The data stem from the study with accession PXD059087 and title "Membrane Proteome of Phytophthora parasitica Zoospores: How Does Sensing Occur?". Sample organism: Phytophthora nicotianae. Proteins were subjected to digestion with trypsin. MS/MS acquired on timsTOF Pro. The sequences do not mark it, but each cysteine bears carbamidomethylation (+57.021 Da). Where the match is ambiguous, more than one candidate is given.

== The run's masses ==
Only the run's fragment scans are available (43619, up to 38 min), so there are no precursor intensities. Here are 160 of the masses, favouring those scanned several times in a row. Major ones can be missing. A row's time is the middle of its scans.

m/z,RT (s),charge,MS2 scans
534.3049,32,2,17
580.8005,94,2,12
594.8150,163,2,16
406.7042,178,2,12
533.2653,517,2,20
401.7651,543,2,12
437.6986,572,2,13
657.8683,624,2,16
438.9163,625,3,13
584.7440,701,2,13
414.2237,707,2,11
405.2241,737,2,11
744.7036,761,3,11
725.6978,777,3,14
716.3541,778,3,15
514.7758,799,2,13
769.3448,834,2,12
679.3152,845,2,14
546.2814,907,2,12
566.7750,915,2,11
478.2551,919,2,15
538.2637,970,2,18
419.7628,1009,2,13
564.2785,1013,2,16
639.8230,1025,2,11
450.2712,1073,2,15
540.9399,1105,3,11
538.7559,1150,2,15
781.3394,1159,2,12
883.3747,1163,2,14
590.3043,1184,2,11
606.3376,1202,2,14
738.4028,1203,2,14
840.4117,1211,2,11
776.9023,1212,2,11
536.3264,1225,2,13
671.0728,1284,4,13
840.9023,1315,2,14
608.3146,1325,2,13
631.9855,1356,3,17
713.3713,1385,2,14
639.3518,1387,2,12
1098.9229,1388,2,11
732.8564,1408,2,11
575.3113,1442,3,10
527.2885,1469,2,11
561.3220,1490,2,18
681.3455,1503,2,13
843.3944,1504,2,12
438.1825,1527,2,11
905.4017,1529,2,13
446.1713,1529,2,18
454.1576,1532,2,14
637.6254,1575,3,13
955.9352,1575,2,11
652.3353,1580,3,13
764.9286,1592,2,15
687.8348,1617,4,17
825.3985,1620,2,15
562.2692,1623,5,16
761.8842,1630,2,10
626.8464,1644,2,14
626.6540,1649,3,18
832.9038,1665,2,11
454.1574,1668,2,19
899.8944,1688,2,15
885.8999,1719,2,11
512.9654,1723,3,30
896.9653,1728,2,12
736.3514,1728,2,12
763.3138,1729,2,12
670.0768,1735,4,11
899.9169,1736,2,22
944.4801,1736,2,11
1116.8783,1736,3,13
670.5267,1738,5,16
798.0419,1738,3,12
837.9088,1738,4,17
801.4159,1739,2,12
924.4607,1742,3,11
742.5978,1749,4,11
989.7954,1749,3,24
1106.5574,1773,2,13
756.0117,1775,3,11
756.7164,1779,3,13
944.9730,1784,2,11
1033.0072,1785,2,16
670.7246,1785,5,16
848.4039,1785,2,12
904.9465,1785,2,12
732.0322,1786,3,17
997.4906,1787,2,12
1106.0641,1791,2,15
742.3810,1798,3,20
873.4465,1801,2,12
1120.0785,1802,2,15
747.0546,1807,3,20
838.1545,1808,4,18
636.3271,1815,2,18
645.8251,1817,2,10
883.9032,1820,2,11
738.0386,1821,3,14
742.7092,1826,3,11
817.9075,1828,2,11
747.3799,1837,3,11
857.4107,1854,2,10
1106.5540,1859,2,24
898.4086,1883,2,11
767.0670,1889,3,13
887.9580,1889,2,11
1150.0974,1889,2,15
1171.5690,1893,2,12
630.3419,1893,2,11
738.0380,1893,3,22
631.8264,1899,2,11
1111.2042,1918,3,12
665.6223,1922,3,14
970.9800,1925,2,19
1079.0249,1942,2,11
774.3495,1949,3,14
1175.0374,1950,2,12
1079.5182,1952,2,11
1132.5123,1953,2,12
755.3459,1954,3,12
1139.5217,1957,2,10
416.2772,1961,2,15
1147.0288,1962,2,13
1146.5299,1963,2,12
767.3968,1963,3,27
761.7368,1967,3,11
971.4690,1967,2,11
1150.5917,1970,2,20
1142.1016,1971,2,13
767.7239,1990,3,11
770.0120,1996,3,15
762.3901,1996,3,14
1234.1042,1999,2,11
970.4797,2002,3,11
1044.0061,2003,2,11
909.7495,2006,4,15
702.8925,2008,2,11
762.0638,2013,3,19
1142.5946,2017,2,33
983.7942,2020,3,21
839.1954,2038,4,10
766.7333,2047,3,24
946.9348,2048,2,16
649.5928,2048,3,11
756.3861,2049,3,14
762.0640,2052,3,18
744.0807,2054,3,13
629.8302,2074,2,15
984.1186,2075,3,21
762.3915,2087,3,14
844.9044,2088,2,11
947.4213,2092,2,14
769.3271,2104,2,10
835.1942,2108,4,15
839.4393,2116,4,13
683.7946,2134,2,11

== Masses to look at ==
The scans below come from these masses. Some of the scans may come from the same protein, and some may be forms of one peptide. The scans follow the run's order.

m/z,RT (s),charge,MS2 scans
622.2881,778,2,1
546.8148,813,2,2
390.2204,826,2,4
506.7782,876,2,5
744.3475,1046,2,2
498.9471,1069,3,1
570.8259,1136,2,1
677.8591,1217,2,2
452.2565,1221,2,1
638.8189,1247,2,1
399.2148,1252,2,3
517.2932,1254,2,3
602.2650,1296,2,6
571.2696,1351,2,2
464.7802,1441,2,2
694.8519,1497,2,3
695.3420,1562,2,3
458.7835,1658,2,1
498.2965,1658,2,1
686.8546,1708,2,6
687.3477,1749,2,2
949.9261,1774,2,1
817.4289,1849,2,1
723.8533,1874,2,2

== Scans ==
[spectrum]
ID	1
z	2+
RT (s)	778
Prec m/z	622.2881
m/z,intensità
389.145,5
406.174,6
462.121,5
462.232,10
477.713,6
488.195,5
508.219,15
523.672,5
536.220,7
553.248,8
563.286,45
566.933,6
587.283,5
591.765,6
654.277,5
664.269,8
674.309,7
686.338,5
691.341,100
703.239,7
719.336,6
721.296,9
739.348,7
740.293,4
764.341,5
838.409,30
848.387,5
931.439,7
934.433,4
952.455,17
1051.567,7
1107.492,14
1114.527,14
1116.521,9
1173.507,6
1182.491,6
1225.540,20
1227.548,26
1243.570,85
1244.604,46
Putative peptide: AGYNFQTSAER (almost certain, 99%)
Fragment assignments: 462.232 y4, 563.286 y5, 691.341 y6, 838.409 y7, 952.455 y8, 406.174 b4, 553.248 b5, 674.309 y6-NH3, 389.145 b4-NH3, 536.220 b5-NH3, 664.269 b6-NH3, 764.341 b7-H2O, 1243.570 p

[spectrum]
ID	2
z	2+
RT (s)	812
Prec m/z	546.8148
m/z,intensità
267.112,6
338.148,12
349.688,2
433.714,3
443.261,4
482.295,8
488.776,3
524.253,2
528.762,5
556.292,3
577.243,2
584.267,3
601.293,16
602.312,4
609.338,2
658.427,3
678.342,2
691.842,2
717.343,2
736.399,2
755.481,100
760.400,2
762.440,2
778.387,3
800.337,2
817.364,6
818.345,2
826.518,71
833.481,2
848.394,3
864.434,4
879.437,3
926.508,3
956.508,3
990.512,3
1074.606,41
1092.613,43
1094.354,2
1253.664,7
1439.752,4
Putative peptide: EHAPASILVR (highly likely, 90%)
Fragment assignments: 658.427 y6, 755.481 y7, 826.518 y8, 482.295 y9++, 267.112 b2, 338.148 b3

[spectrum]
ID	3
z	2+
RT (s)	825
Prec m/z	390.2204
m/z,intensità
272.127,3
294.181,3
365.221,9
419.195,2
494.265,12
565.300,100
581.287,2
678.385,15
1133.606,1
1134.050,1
Putative peptide: TIAEAFK (almost certain, 98%)
Fragment assignments: 294.181 y2, 365.221 y3, 494.265 y4, 565.300 y5, 678.385 y6, 272.127 int AEA, 419.195 int AEAF

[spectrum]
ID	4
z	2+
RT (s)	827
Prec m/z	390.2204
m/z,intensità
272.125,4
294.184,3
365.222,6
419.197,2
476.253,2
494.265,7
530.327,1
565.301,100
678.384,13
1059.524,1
Same precursor as scan 3 and at about the same time. Recurring here: scan 3's y2, y3, y4, y5 and y6.
Putative peptide: TIAEAFK (almost certain, 98%)
Fragment assignments: 294.184 y2, 365.222 y3, 494.265 y4, 565.301 y5, 678.384 y6, 476.253 y4-H2O, 272.125 int AEA, 419.197 int AEAF

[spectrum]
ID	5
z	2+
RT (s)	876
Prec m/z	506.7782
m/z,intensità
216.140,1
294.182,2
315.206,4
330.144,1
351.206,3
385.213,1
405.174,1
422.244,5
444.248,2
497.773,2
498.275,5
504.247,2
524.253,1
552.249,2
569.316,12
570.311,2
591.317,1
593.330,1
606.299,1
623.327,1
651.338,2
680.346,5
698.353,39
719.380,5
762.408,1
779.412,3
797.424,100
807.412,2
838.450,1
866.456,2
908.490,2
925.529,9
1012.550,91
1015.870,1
Putative peptide: SKVEFAGFK (almost certain, 99%)
Fragment assignments: 294.182 y2, 351.206 y3, 422.244 y4, 569.316 y5, 698.353 y6, 797.424 y7, 925.529 y8, 216.140 b2, 315.206 b3, 444.248 b4, 591.317 b5, 719.380 b7, 866.456 b8, 680.346 y6-H2O, 779.412 y7-H2O, 908.490 y8-NH3, 838.450 a8, 497.773 p-H2O++, 498.275 p-NH3++, 1012.550 p

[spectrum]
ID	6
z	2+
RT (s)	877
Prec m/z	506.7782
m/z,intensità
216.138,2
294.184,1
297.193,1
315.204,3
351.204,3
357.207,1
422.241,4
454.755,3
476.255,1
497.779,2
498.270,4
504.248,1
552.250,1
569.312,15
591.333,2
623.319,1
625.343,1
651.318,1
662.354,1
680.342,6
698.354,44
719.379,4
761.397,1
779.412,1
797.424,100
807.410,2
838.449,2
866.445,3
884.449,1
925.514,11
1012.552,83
Same precursor as scan 5 and at about the same time. The peaks in common include that scan's b8, y2, y3, y4, y5, y6, y7 and y8.
Putative peptide: SKVEFAGFK (almost certain, 99%)
Fragment assignments: 294.184 y2, 351.204 y3, 422.241 y4, 569.312 y5, 698.354 y6, 797.424 y7, 925.514 y8, 216.138 b2, 315.204 b3, 662.354 b6, 719.379 b7, 866.445 b8, 680.342 y6-H2O, 779.412 y7-H2O, 454.755 y8-NH3++, 297.193 b3-H2O, 838.449 a8, 497.779 p-H2O++, 498.270 p-NH3++, 1012.552 p

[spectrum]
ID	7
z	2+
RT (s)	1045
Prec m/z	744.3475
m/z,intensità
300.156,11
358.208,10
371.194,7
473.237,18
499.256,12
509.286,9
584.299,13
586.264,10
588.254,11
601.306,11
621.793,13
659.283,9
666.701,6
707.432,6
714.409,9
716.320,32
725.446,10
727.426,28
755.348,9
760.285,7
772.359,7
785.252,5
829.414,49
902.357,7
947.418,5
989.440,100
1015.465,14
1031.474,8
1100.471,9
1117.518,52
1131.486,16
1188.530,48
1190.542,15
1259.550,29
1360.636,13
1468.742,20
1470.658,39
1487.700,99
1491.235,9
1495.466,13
Putative peptide: DLAAQCLDQDPNK (almost certain, 99%)
Fragment assignments: 358.208 y3, 473.237 y4, 601.306 y5, 716.320 y6, 829.414 y7, 989.440 y8, 1188.530 y10, 1259.550 y11, 300.156 b3, 371.194 b4, 499.256 b5, 659.283 b6, 772.359 b7, 1015.465 b9, 1100.471 y9-NH3, 586.264 y10-NH3++, 755.348 b7-NH3

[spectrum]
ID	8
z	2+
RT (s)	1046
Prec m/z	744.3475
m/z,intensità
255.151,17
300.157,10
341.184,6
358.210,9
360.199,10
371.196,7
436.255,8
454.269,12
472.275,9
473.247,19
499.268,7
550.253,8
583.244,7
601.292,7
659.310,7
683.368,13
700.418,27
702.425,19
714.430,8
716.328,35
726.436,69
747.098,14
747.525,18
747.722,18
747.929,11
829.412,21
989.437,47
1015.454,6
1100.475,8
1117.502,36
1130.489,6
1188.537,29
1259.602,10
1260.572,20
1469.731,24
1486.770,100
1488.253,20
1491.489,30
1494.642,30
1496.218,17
Same precursor as scan 7 and at about the same time. Recurring here: that scan's b9, y3, y4, y5, y6, y7, y8 and y10.
Putative peptide: DLAAQCLDQDPNK (almost certain, 99%)
Fragment assignments: 358.210 y3, 473.247 y4, 601.292 y5, 716.328 y6, 829.412 y7, 989.437 y8, 1117.502 y9, 1188.537 y10, 300.157 b3, 371.196 b4, 1015.454 b9, 1130.489 b10, 341.184 y3-NH3, 1100.475 y9-NH3, 550.253 y9-H2O++

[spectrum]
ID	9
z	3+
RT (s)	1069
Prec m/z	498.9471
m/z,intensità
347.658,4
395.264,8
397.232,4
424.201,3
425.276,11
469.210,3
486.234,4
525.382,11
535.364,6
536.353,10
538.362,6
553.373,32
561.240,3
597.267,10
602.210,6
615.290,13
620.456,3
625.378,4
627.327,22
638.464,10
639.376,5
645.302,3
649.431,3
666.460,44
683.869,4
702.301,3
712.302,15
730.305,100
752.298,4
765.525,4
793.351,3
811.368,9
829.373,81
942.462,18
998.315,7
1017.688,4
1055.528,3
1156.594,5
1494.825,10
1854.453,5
Putative peptide: KLPTILVDEDSHK (almost certain, 99%)
Fragment assignments: 486.234 y4, 730.305 y6, 829.373 y7, 942.462 y8, 1156.594 y10, 627.327 y11++, 683.869 y12++, 553.373 b5, 666.460 b6, 765.525 b7, 469.210 y4-NH3, 597.267 y5-H2O, 712.302 y6-H2O, 811.368 y7-H2O, 535.364 b5-H2O, 536.353 b5-NH3, 649.431 b6-NH3, 525.382 a5, 638.464 a6, 1494.825 p, 425.276 int LPTI, 639.376 int PTILVD

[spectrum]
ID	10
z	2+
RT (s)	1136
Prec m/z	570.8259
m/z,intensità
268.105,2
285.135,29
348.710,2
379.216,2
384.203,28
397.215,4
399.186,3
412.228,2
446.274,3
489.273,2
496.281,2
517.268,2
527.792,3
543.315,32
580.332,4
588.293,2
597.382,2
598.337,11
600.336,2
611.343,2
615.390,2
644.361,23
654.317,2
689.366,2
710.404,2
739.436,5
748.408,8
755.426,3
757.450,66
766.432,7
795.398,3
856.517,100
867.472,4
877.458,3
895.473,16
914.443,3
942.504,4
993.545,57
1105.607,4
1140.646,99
Putative peptide: FHVLTPAEVK (almost certain, 99%)
Fragment assignments: 543.315 y5, 644.361 y6, 757.450 y7, 856.517 y8, 285.135 b2, 384.203 b3, 598.337 b5, 766.432 b7, 895.473 b8, 739.436 y7-H2O, 580.332 b5-H2O, 748.408 b7-H2O, 877.458 b8-H2O, 867.472 a8, 1140.646 p, 399.186 int TPAE

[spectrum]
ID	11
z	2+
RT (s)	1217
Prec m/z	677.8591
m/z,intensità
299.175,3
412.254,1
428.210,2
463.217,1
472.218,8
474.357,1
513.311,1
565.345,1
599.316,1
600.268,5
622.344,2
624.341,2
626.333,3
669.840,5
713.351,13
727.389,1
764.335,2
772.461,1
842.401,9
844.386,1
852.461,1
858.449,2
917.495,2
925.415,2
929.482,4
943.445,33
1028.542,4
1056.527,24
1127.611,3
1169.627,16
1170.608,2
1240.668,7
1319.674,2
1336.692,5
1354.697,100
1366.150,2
Putative peptide: NALLTELQHCR (highly likely, 90%)
Fragment assignments: 600.268 y4, 713.351 y5, 842.401 y6, 943.445 y7, 472.218 y7++, 1056.527 y8, 1169.627 y9, 1240.668 y10, 299.175 b3, 412.254 b4, 513.311 b5, 925.415 y7-H2O, 463.217 y7-H2O++, 624.341 b6-H2O, 1354.697 p

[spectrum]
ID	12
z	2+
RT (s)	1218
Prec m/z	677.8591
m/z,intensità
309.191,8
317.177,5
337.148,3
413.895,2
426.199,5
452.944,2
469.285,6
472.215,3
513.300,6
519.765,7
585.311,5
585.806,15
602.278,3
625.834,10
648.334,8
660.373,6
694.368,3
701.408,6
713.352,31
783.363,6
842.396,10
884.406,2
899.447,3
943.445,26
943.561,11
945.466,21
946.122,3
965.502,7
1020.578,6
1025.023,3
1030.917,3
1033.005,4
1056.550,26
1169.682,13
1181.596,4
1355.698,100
Same precursor as scan 11 and at about the same time. Recurring here: that scan's b5, y5, y6 and y7.
Putative peptide: NALLTELQHCR (highly likely, 90%)
Fragment assignments: 472.215 y3, 713.352 y5, 842.396 y6, 943.445 y7, 585.311 y9++, 513.300 b5, 519.765 y8-H2O++

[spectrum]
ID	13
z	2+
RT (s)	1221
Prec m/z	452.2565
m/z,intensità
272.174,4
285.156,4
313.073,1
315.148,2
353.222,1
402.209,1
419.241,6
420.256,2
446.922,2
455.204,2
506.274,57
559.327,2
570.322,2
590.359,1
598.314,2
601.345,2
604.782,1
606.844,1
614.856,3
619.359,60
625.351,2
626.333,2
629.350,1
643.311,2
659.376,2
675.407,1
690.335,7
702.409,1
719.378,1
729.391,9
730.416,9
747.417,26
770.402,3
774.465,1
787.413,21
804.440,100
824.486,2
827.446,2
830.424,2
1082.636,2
Putative peptide: VGQLSFPR (almost certain, 99%)
Fragment assignments: 272.174 y2, 419.241 y3, 506.274 y4, 619.359 y5, 747.417 y6, 804.440 y7, 285.156 b3, 729.391 b7, 601.345 y5-H2O, 787.413 y7-NH3

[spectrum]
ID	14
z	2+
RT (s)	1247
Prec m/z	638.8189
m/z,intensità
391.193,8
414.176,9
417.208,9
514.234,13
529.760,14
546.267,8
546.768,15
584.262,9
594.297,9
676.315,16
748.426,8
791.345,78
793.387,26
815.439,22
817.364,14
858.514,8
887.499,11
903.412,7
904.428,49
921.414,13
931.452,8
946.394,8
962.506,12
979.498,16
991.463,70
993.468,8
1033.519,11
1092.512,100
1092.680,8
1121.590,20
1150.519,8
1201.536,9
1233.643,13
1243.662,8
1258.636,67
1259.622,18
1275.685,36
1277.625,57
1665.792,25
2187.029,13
Putative peptide: AITSLDDAVDEK (highly likely, 90%)
Fragment assignments: 676.315 y6, 791.345 y7, 904.428 y8, 991.463 y9, 1092.512 y10, 594.297 y11-H2O++

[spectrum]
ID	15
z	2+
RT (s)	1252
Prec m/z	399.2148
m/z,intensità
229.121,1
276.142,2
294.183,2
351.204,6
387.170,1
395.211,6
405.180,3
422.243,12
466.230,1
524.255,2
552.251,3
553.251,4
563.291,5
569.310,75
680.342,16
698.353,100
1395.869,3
Compared with scan 5, the neutral mass is about 215.13 Da lighter. Recurring here: scan 5's y2, y3, y4, y5 and y6. Shifted by that mass: that scan's b4 to 229.121 (b2 here).
Putative peptide: VEFAGFK (almost certain, 99%)
Fragment assignments: 294.183 y2, 351.204 y3, 422.243 y4, 569.310 y5, 698.353 y6, 229.121 b2, 680.342 y6-H2O, 405.180 int EFAG

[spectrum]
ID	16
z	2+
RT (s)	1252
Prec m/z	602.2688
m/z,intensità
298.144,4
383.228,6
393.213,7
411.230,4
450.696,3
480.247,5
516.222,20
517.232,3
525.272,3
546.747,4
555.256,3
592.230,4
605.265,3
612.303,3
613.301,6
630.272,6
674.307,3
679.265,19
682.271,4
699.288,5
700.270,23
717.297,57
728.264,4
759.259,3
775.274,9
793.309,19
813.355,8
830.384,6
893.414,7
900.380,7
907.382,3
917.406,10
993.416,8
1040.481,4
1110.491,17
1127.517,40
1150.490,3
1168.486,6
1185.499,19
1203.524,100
Putative peptide: none found

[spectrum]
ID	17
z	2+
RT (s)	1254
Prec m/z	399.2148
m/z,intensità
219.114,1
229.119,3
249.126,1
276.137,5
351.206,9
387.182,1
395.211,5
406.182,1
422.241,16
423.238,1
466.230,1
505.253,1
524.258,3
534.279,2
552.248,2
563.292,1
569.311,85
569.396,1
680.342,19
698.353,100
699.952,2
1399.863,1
Same precursor as scan 15 and at about the same time. Recurring here: scan 15's b2, y3, y4, y5 and y6.
Putative peptide: VEFAGFK (almost certain, 99%)
Fragment assignments: 351.206 y3, 422.241 y4, 569.311 y5, 698.353 y6, 229.119 b2, 680.342 y6-H2O, 219.114 int FA, 276.137 int FAG

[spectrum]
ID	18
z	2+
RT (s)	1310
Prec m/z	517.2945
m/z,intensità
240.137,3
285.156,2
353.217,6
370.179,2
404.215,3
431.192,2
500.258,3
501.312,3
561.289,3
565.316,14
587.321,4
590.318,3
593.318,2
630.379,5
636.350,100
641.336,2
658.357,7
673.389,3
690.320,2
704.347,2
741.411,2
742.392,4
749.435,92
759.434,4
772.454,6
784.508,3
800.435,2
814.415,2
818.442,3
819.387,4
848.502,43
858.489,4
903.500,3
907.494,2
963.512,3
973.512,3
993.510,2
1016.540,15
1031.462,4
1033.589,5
Putative peptide: ANVIANIYR (highly likely, 95%)
Fragment assignments: 565.316 y4, 636.350 y5, 749.435 y6, 848.502 y7, 285.156 b3, 1033.589 p

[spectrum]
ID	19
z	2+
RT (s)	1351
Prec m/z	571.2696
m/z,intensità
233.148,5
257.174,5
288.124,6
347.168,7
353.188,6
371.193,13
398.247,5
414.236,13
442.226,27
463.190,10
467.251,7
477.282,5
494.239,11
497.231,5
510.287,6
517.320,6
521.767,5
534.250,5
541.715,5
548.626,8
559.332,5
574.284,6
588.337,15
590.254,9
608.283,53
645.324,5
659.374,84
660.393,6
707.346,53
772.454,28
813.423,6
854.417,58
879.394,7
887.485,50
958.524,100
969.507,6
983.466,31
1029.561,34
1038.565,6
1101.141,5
Putative peptide: ASEFVNFDGR (almost certain, 99%)
Fragment assignments: 347.168 y3, 494.239 y4, 608.283 y5, 707.346 y6, 854.417 y7, 983.466 y8, 288.124 b3, 534.250 b5
Probable second peptide in the scan: LAADLAAEGIAK [z=2] - 371.193 b4, 588.337 y6, 659.374 y7, 772.454 y8, 887.485 y9, 958.524 y10, 1029.561 y11

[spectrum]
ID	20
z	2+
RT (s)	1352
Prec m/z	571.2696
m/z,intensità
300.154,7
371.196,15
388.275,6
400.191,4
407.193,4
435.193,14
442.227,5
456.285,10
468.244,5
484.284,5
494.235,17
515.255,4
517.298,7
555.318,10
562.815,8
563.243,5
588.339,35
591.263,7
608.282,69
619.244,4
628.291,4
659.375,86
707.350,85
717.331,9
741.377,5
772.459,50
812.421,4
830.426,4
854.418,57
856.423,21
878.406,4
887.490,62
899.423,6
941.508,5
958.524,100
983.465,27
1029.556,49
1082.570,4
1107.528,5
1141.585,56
Same precursor as scan 19 and at about the same time. Shared peaks include scan 19's y4, y5, y6, y7 and y8.
Putative peptide: ASEFVNFDGR (almost certain, 99%)
Fragment assignments: 494.235 y4, 608.282 y5, 707.350 y6, 854.418 y7, 983.465 y8, 435.193 b4, 591.263 y5-NH3, 407.193 a4
Probable second peptide in the scan: LAADLAAEGIAK [z=2] - 371.196 b4, 517.298 y5, 555.318 b6, 588.339 y6, 659.375 y7, 772.459 y8, 812.421 b9, 887.490 y9, 958.524 y10, 1029.556 y11

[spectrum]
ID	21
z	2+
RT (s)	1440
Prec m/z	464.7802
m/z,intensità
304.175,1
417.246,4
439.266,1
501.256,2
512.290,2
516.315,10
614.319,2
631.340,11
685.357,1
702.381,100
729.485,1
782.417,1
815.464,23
Putative peptide: IIADVLER (almost certain, 98%)
Fragment assignments: 417.246 y3, 516.315 y4, 631.340 y5, 702.381 y6, 815.464 y7, 614.319 y5-NH3, 685.357 y6-NH3

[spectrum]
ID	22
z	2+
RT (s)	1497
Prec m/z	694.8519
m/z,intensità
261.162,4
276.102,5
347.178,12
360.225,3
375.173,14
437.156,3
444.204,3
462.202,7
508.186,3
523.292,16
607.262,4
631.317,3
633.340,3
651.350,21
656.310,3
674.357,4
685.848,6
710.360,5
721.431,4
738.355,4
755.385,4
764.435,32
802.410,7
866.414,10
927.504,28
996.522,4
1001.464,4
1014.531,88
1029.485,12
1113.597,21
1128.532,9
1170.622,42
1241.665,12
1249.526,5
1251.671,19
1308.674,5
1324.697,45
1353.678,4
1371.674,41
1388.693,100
Putative peptide: M(+15.99)AGVSYLQYVNK (almost certain, 99%)
Fragment assignments: 261.162 y2, 360.225 y3, 523.292 y4, 651.350 y5, 764.435 y6, 927.504 y7, 1014.531 y8, 1113.597 y9, 1170.622 y10, 1241.665 y11, 276.102 b3, 375.173 b4, 462.202 b5, 738.355 b7, 866.414 b8, 1029.485 b9, 1128.532 b10, 996.522 y8-H2O, 607.262 b6-H2O, 674.357 b7-CH4SO, 802.410 b8-CH4SO, 347.178 a4, 710.360 a7, 685.848 p-H2O++, 1388.693 p

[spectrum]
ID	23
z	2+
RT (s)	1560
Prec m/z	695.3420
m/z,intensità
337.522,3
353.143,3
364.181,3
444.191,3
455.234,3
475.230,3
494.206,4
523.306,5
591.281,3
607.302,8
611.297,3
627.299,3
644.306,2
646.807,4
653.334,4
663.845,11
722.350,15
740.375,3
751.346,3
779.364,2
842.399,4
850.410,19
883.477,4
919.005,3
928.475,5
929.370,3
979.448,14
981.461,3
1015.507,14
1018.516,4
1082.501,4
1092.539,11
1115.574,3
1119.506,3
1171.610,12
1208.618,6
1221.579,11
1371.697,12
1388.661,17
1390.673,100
Putative peptide: M(+15.99)AGVSYLQYVN(+0.98)K (less likely, 35%); else M(+15.99)AGVSYLQ(+0.98)YVNK (less likely, 30%)
The doubt is over which residue is modified.
Fragment assignments under the best match: 928.475 y7, 1015.507 y8, 1171.610 y10, 444.191 b5-H2O

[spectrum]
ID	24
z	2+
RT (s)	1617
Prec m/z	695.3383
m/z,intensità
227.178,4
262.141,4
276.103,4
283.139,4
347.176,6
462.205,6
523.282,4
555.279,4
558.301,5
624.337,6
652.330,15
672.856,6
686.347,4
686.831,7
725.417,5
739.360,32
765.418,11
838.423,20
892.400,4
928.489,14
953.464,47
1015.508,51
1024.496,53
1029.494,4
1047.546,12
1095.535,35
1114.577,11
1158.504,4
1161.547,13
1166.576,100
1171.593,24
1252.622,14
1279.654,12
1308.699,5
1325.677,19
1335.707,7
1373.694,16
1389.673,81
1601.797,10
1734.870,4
Relative to scan 22, this peptide measures about 0.97 Da heavier. The peaks in common include scan 22's b3 and b5. Shifted by that mass: that scan's y2 to 262.141, y5 to 652.330, y6 to 765.418, y7 to 928.489, y8 to 1015.508.
Putative peptide: M(+15.99)AGVSYLQYVN(+0.98)K (more likely than not, 65%); else M(+15.99)AGVSYLQ(+0.98)YVNK (less likely, 30%)
The doubt is over which residue is modified.
Fragment assignments under the best match: 262.141 y2, 652.330 y5, 765.418 y6, 928.489 y7, 1015.508 y8, 1114.577 y9, 1171.593 y10, 276.103 b3, 462.205 b5, 686.347 p-H2O++, 686.831 p-NH3++, 1389.673 p

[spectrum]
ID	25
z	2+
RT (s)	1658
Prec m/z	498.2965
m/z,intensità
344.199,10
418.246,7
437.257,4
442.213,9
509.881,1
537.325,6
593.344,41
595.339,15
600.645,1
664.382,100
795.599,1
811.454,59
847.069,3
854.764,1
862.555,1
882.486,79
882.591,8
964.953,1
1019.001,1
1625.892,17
Putative peptide: IAFAGVVYR (highly likely, 90%)
Fragment assignments: 437.257 y3, 593.344 y5, 664.382 y6, 811.454 y7, 882.486 y8

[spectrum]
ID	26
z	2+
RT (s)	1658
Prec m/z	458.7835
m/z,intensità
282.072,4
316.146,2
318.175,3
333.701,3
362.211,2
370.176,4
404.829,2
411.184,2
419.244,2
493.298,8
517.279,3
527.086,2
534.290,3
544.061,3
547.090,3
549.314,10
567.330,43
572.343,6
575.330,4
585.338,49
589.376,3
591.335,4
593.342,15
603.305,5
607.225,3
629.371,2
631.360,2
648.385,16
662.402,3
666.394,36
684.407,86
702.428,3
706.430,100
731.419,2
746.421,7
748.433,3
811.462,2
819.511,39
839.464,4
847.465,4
Putative peptide: PIITFVAR (highly likely, 90%)
Fragment assignments: 593.342 y5, 706.430 y6, 819.511 y7, 572.343 b5, 575.330 y5-H2O

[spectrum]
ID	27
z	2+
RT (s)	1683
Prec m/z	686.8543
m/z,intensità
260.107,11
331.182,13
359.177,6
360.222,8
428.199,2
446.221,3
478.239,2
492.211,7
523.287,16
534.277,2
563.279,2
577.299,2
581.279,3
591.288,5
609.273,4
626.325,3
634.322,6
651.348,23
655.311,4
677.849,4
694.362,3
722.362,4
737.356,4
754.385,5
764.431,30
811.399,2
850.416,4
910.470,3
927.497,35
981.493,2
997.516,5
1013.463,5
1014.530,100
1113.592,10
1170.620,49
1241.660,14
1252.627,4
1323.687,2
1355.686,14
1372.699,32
Compared with scan 22, this peptide measures about 16.00 Da lighter. Shared peaks include scan 22's y4, y5, y6, y7, y8, y9, y10 and y11. Shifted by that mass: scan 22's b3 to 260.107, b4 to 359.177, b7 to 722.362, b8 to 850.416.
Putative peptide: MAGVSYLQYVNK (almost certain, 99%)
Fragment assignments: 360.222 y3, 523.287 y4, 651.348 y5, 764.431 y6, 927.497 y7, 1014.530 y8, 1113.592 y9, 1170.620 y10, 1241.660 y11, 260.107 b3, 359.177 b4, 609.273 b6, 722.362 b7, 850.416 b8, 634.322 y5-NH3, 910.470 y7-NH3, 997.516 y8-NH3, 577.299 y10-NH3++, 428.199 b5-H2O, 331.182 a4, 581.279 a6, 694.362 a7, 677.849 p-H2O++, 1372.699 p

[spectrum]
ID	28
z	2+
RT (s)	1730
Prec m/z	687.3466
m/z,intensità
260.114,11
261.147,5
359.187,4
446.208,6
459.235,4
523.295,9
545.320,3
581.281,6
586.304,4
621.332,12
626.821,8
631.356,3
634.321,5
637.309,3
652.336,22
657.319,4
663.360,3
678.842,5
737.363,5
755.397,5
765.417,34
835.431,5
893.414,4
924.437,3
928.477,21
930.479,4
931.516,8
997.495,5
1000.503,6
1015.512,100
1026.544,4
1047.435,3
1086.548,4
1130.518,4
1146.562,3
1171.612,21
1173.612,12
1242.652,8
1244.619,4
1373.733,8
Against scan 27, the neutral mass is about 0.98 Da heavier. Recurring here: scan 27's y4. Moved by the same mass: scan 27's y5 to 652.336, y6 to 765.417, y7 to 928.477, y8 to 1015.512, y10 to 1171.612.
Putative peptide: MAGVSYLQ(+0.98)YVNK (highly likely, 95%)
Fragment assignments: 523.295 y4, 652.336 y5, 765.417 y6, 928.477 y7, 1015.512 y8, 1171.612 y10, 586.304 y10++, 1242.652 y11, 446.208 b5, 997.495 y8-H2O, 678.842 p-NH3++

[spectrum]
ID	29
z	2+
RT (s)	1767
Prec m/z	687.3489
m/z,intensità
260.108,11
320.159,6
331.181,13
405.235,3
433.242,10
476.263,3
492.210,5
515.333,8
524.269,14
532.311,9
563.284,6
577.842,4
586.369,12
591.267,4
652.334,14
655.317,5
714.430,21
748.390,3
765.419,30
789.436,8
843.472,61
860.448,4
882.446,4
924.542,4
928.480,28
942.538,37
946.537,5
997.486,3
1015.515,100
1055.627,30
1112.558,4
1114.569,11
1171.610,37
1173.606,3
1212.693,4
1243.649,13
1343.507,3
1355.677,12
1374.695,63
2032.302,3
Same precursor as scan 28. A modification may sit on another residue here, which would move the fragments between the two sites. The peaks in common include that scan's y5, y6, y7, y8 and y10.
Putative peptide: MAGVSYLQYVN(+0.98)K (almost certain, 98%)
Fragment assignments: 524.269 y4, 652.334 y5, 765.419 y6, 928.480 y7, 1015.515 y8, 1114.569 y9, 1171.610 y10, 260.108 b3, 1112.558 b10, 748.390 y6-NH3, 997.486 y8-H2O, 591.267 b6-H2O

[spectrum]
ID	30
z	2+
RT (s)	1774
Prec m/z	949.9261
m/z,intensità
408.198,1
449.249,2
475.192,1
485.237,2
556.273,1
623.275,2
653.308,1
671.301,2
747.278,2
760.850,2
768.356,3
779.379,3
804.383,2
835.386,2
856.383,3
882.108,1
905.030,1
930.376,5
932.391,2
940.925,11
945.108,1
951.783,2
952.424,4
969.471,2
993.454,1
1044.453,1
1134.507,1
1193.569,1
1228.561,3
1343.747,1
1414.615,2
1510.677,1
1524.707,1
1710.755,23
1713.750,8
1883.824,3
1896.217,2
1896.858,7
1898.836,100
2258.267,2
Putative peptide: TSPQAADGQICFFDADR (highly likely, 90%)
Fragment assignments: 623.275 y5, 930.376 y7, 1228.561 y10, 1414.615 y12, 1710.755 y15, 485.237 b5, 556.273 b6, 671.301 b7, 856.383 b9, 969.471 b10, 952.424 b10-NH3, 940.925 p-H2O++, 1898.836 p

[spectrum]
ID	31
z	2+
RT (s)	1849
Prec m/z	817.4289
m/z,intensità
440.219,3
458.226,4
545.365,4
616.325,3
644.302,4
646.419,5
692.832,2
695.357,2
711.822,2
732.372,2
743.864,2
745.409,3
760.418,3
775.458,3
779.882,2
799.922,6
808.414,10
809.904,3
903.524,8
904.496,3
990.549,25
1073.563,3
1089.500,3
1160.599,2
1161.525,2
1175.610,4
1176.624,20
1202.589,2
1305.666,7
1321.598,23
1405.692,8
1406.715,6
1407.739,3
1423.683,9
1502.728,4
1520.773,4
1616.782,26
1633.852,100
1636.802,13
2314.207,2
Putative peptide: LNTEWSQETLATLK (almost certain, 99%)
Fragment assignments: 545.365 y5, 646.419 y6, 775.458 y7, 903.524 y8, 990.549 y9, 1176.624 y10, 1305.666 y11, 1406.715 y12, 1520.773 y13, 458.226 b4, 644.302 b5, 1089.500 b9, 1202.589 b10, 695.357 y12-NH3++, 1502.728 y13-H2O, 440.219 b4-H2O, 808.414 p-H2O++, 1633.852 p

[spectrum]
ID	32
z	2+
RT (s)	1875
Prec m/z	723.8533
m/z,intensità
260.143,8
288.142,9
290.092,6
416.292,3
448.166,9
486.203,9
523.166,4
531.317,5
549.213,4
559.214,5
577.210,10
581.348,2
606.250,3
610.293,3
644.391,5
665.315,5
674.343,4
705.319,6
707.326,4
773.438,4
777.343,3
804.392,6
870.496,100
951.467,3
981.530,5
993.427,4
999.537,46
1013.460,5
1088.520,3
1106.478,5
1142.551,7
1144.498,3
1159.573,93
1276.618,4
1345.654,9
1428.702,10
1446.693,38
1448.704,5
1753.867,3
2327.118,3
Putative peptide: TWCEPEIDLGVK (almost certain, 99%)
Fragment assignments: 416.292 y4, 531.317 y5, 644.391 y6, 773.438 y7, 870.496 y8, 999.537 y9, 1159.573 y10, 1345.654 y11, 448.166 b3, 577.210 b4, 1144.498 b9, 981.530 y9-H2O, 1142.551 y10-NH3, 260.143 a2, 549.213 a4, 1446.693 p

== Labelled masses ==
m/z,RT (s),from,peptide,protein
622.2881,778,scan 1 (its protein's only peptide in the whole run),AGYNFQTSAER,Actin (W2M1N7) (rests on one peptide)
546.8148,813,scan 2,EHAPASILVR,Proteasome subunit alpha type-2 (A0A0W8DQ64)
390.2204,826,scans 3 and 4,TIAEAFK,"ATP synthase subunit epsilon, mitochondrial (W2L0Q9)"
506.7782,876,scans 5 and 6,SKVEFAGFK,"ATP synthase subunit epsilon, mitochondrial (W2L0Q9)"
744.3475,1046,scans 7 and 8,DLAAQCLDQDPNK,TKL protein kinase (W2HVW3)
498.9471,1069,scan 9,KLPTILVDEDSHK,Proteasome subunit alpha type-2 (A0A0W8DQ64)
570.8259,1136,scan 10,FHVLTPAEVK,Proteasome subunit alpha type-2 (A0A0W8DQ64)
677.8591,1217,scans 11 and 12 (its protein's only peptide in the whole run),NALLTELQHCR,Large ribosomal subunit protein uL29m (W2INT4) (rests on one peptide)
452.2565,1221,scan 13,VGQLSFPR,ATP-dependent zinc metalloprotease FTSH 8 (A0A0W8CIB5)
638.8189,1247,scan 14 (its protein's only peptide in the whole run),AITSLDDAVDEK,ATP-binding Cassette (ABC) Superfamily (A0A0W8BZQ2) (rests on one peptide)
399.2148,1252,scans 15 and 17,VEFAGFK,"ATP synthase subunit epsilon, mitochondrial (W2L0Q9)"
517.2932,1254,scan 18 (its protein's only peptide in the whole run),ANVIANIYR,Mannosyl-oligosaccharide glucosidase (W2I9E5) (rests on one peptide)
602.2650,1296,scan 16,unknown,-
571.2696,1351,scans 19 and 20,ASEFVNFDGR,ATP-dependent zinc metalloprotease FTSH 8 (A0A0W8CIB5)
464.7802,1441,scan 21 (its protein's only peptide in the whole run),IIADVLER,aldehyde dehydrogenase (NAD(+)) (W2LFJ9) (rests on one peptide)
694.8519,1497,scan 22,M(+15.99)AGVSYLQYVNK,"ATP synthase subunit epsilon, mitochondrial (W2L0Q9)"
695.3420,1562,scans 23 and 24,M(+15.99)AGVSYLQYVN(+0.98)K (site uncertain),"ATP synthase subunit epsilon, mitochondrial (W2L0Q9)"
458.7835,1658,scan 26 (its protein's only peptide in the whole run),PIITFVAR,Longin domain-containing protein (W2JJK3) (rests on one peptide)
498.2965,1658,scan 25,IAFAGVVYR,TKL protein kinase (W2HVW3)
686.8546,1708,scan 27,MAGVSYLQYVNK,"ATP synthase subunit epsilon, mitochondrial (W2L0Q9)"
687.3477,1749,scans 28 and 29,MAGVSYLQYVN(+0.98)K,"ATP synthase subunit epsilon, mitochondrial (W2L0Q9)"
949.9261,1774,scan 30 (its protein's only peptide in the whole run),TSPQAADGQICFFDADR,LNR domain-containing protein (W2JIK5) (rests on one peptide)
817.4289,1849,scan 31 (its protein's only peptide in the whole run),LNTEWSQETLATLK,3-hydroxyisobutyryl-CoA hydrolase (W2GE15) (rests on one peptide)
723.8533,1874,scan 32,TWCEPEIDLGVK,TKL protein kinase (W2HVW3)

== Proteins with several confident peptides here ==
- Scans 2, 9 and 10: 3 peptides of Proteasome subunit alpha type-2 (AM588_10010022, A0A0W8DQ64). These scans cover residues 52-64, 104-113 and 228-237 of its 244 residues.
- Scans 3, 4, 5, 6, 15, 17, 22, 24, 27, 28 and 29: 4 peptides of ATP synthase subunit epsilon, mitochondrial (L914_10924, W2L0Q9). These scans cover residues 11-22, 43-51 and 68-74 of its 76 residues. Scan 23 may belong here too.
- Scans 7, 8, 25 and 32: 3 peptides of TKL protein kinase (L914_20658, W2HVW3). These scans cover residues 233-244, 376-384 and 643-655 of its 674 residues.
- Scans 13, 19 and 20: 2 peptides of ATP-dependent zinc metalloprotease FTSH 8 (AM587_10010294, A0A0W8CIB5). These scans cover residues 707-716 and 745-752 of its 873 residues.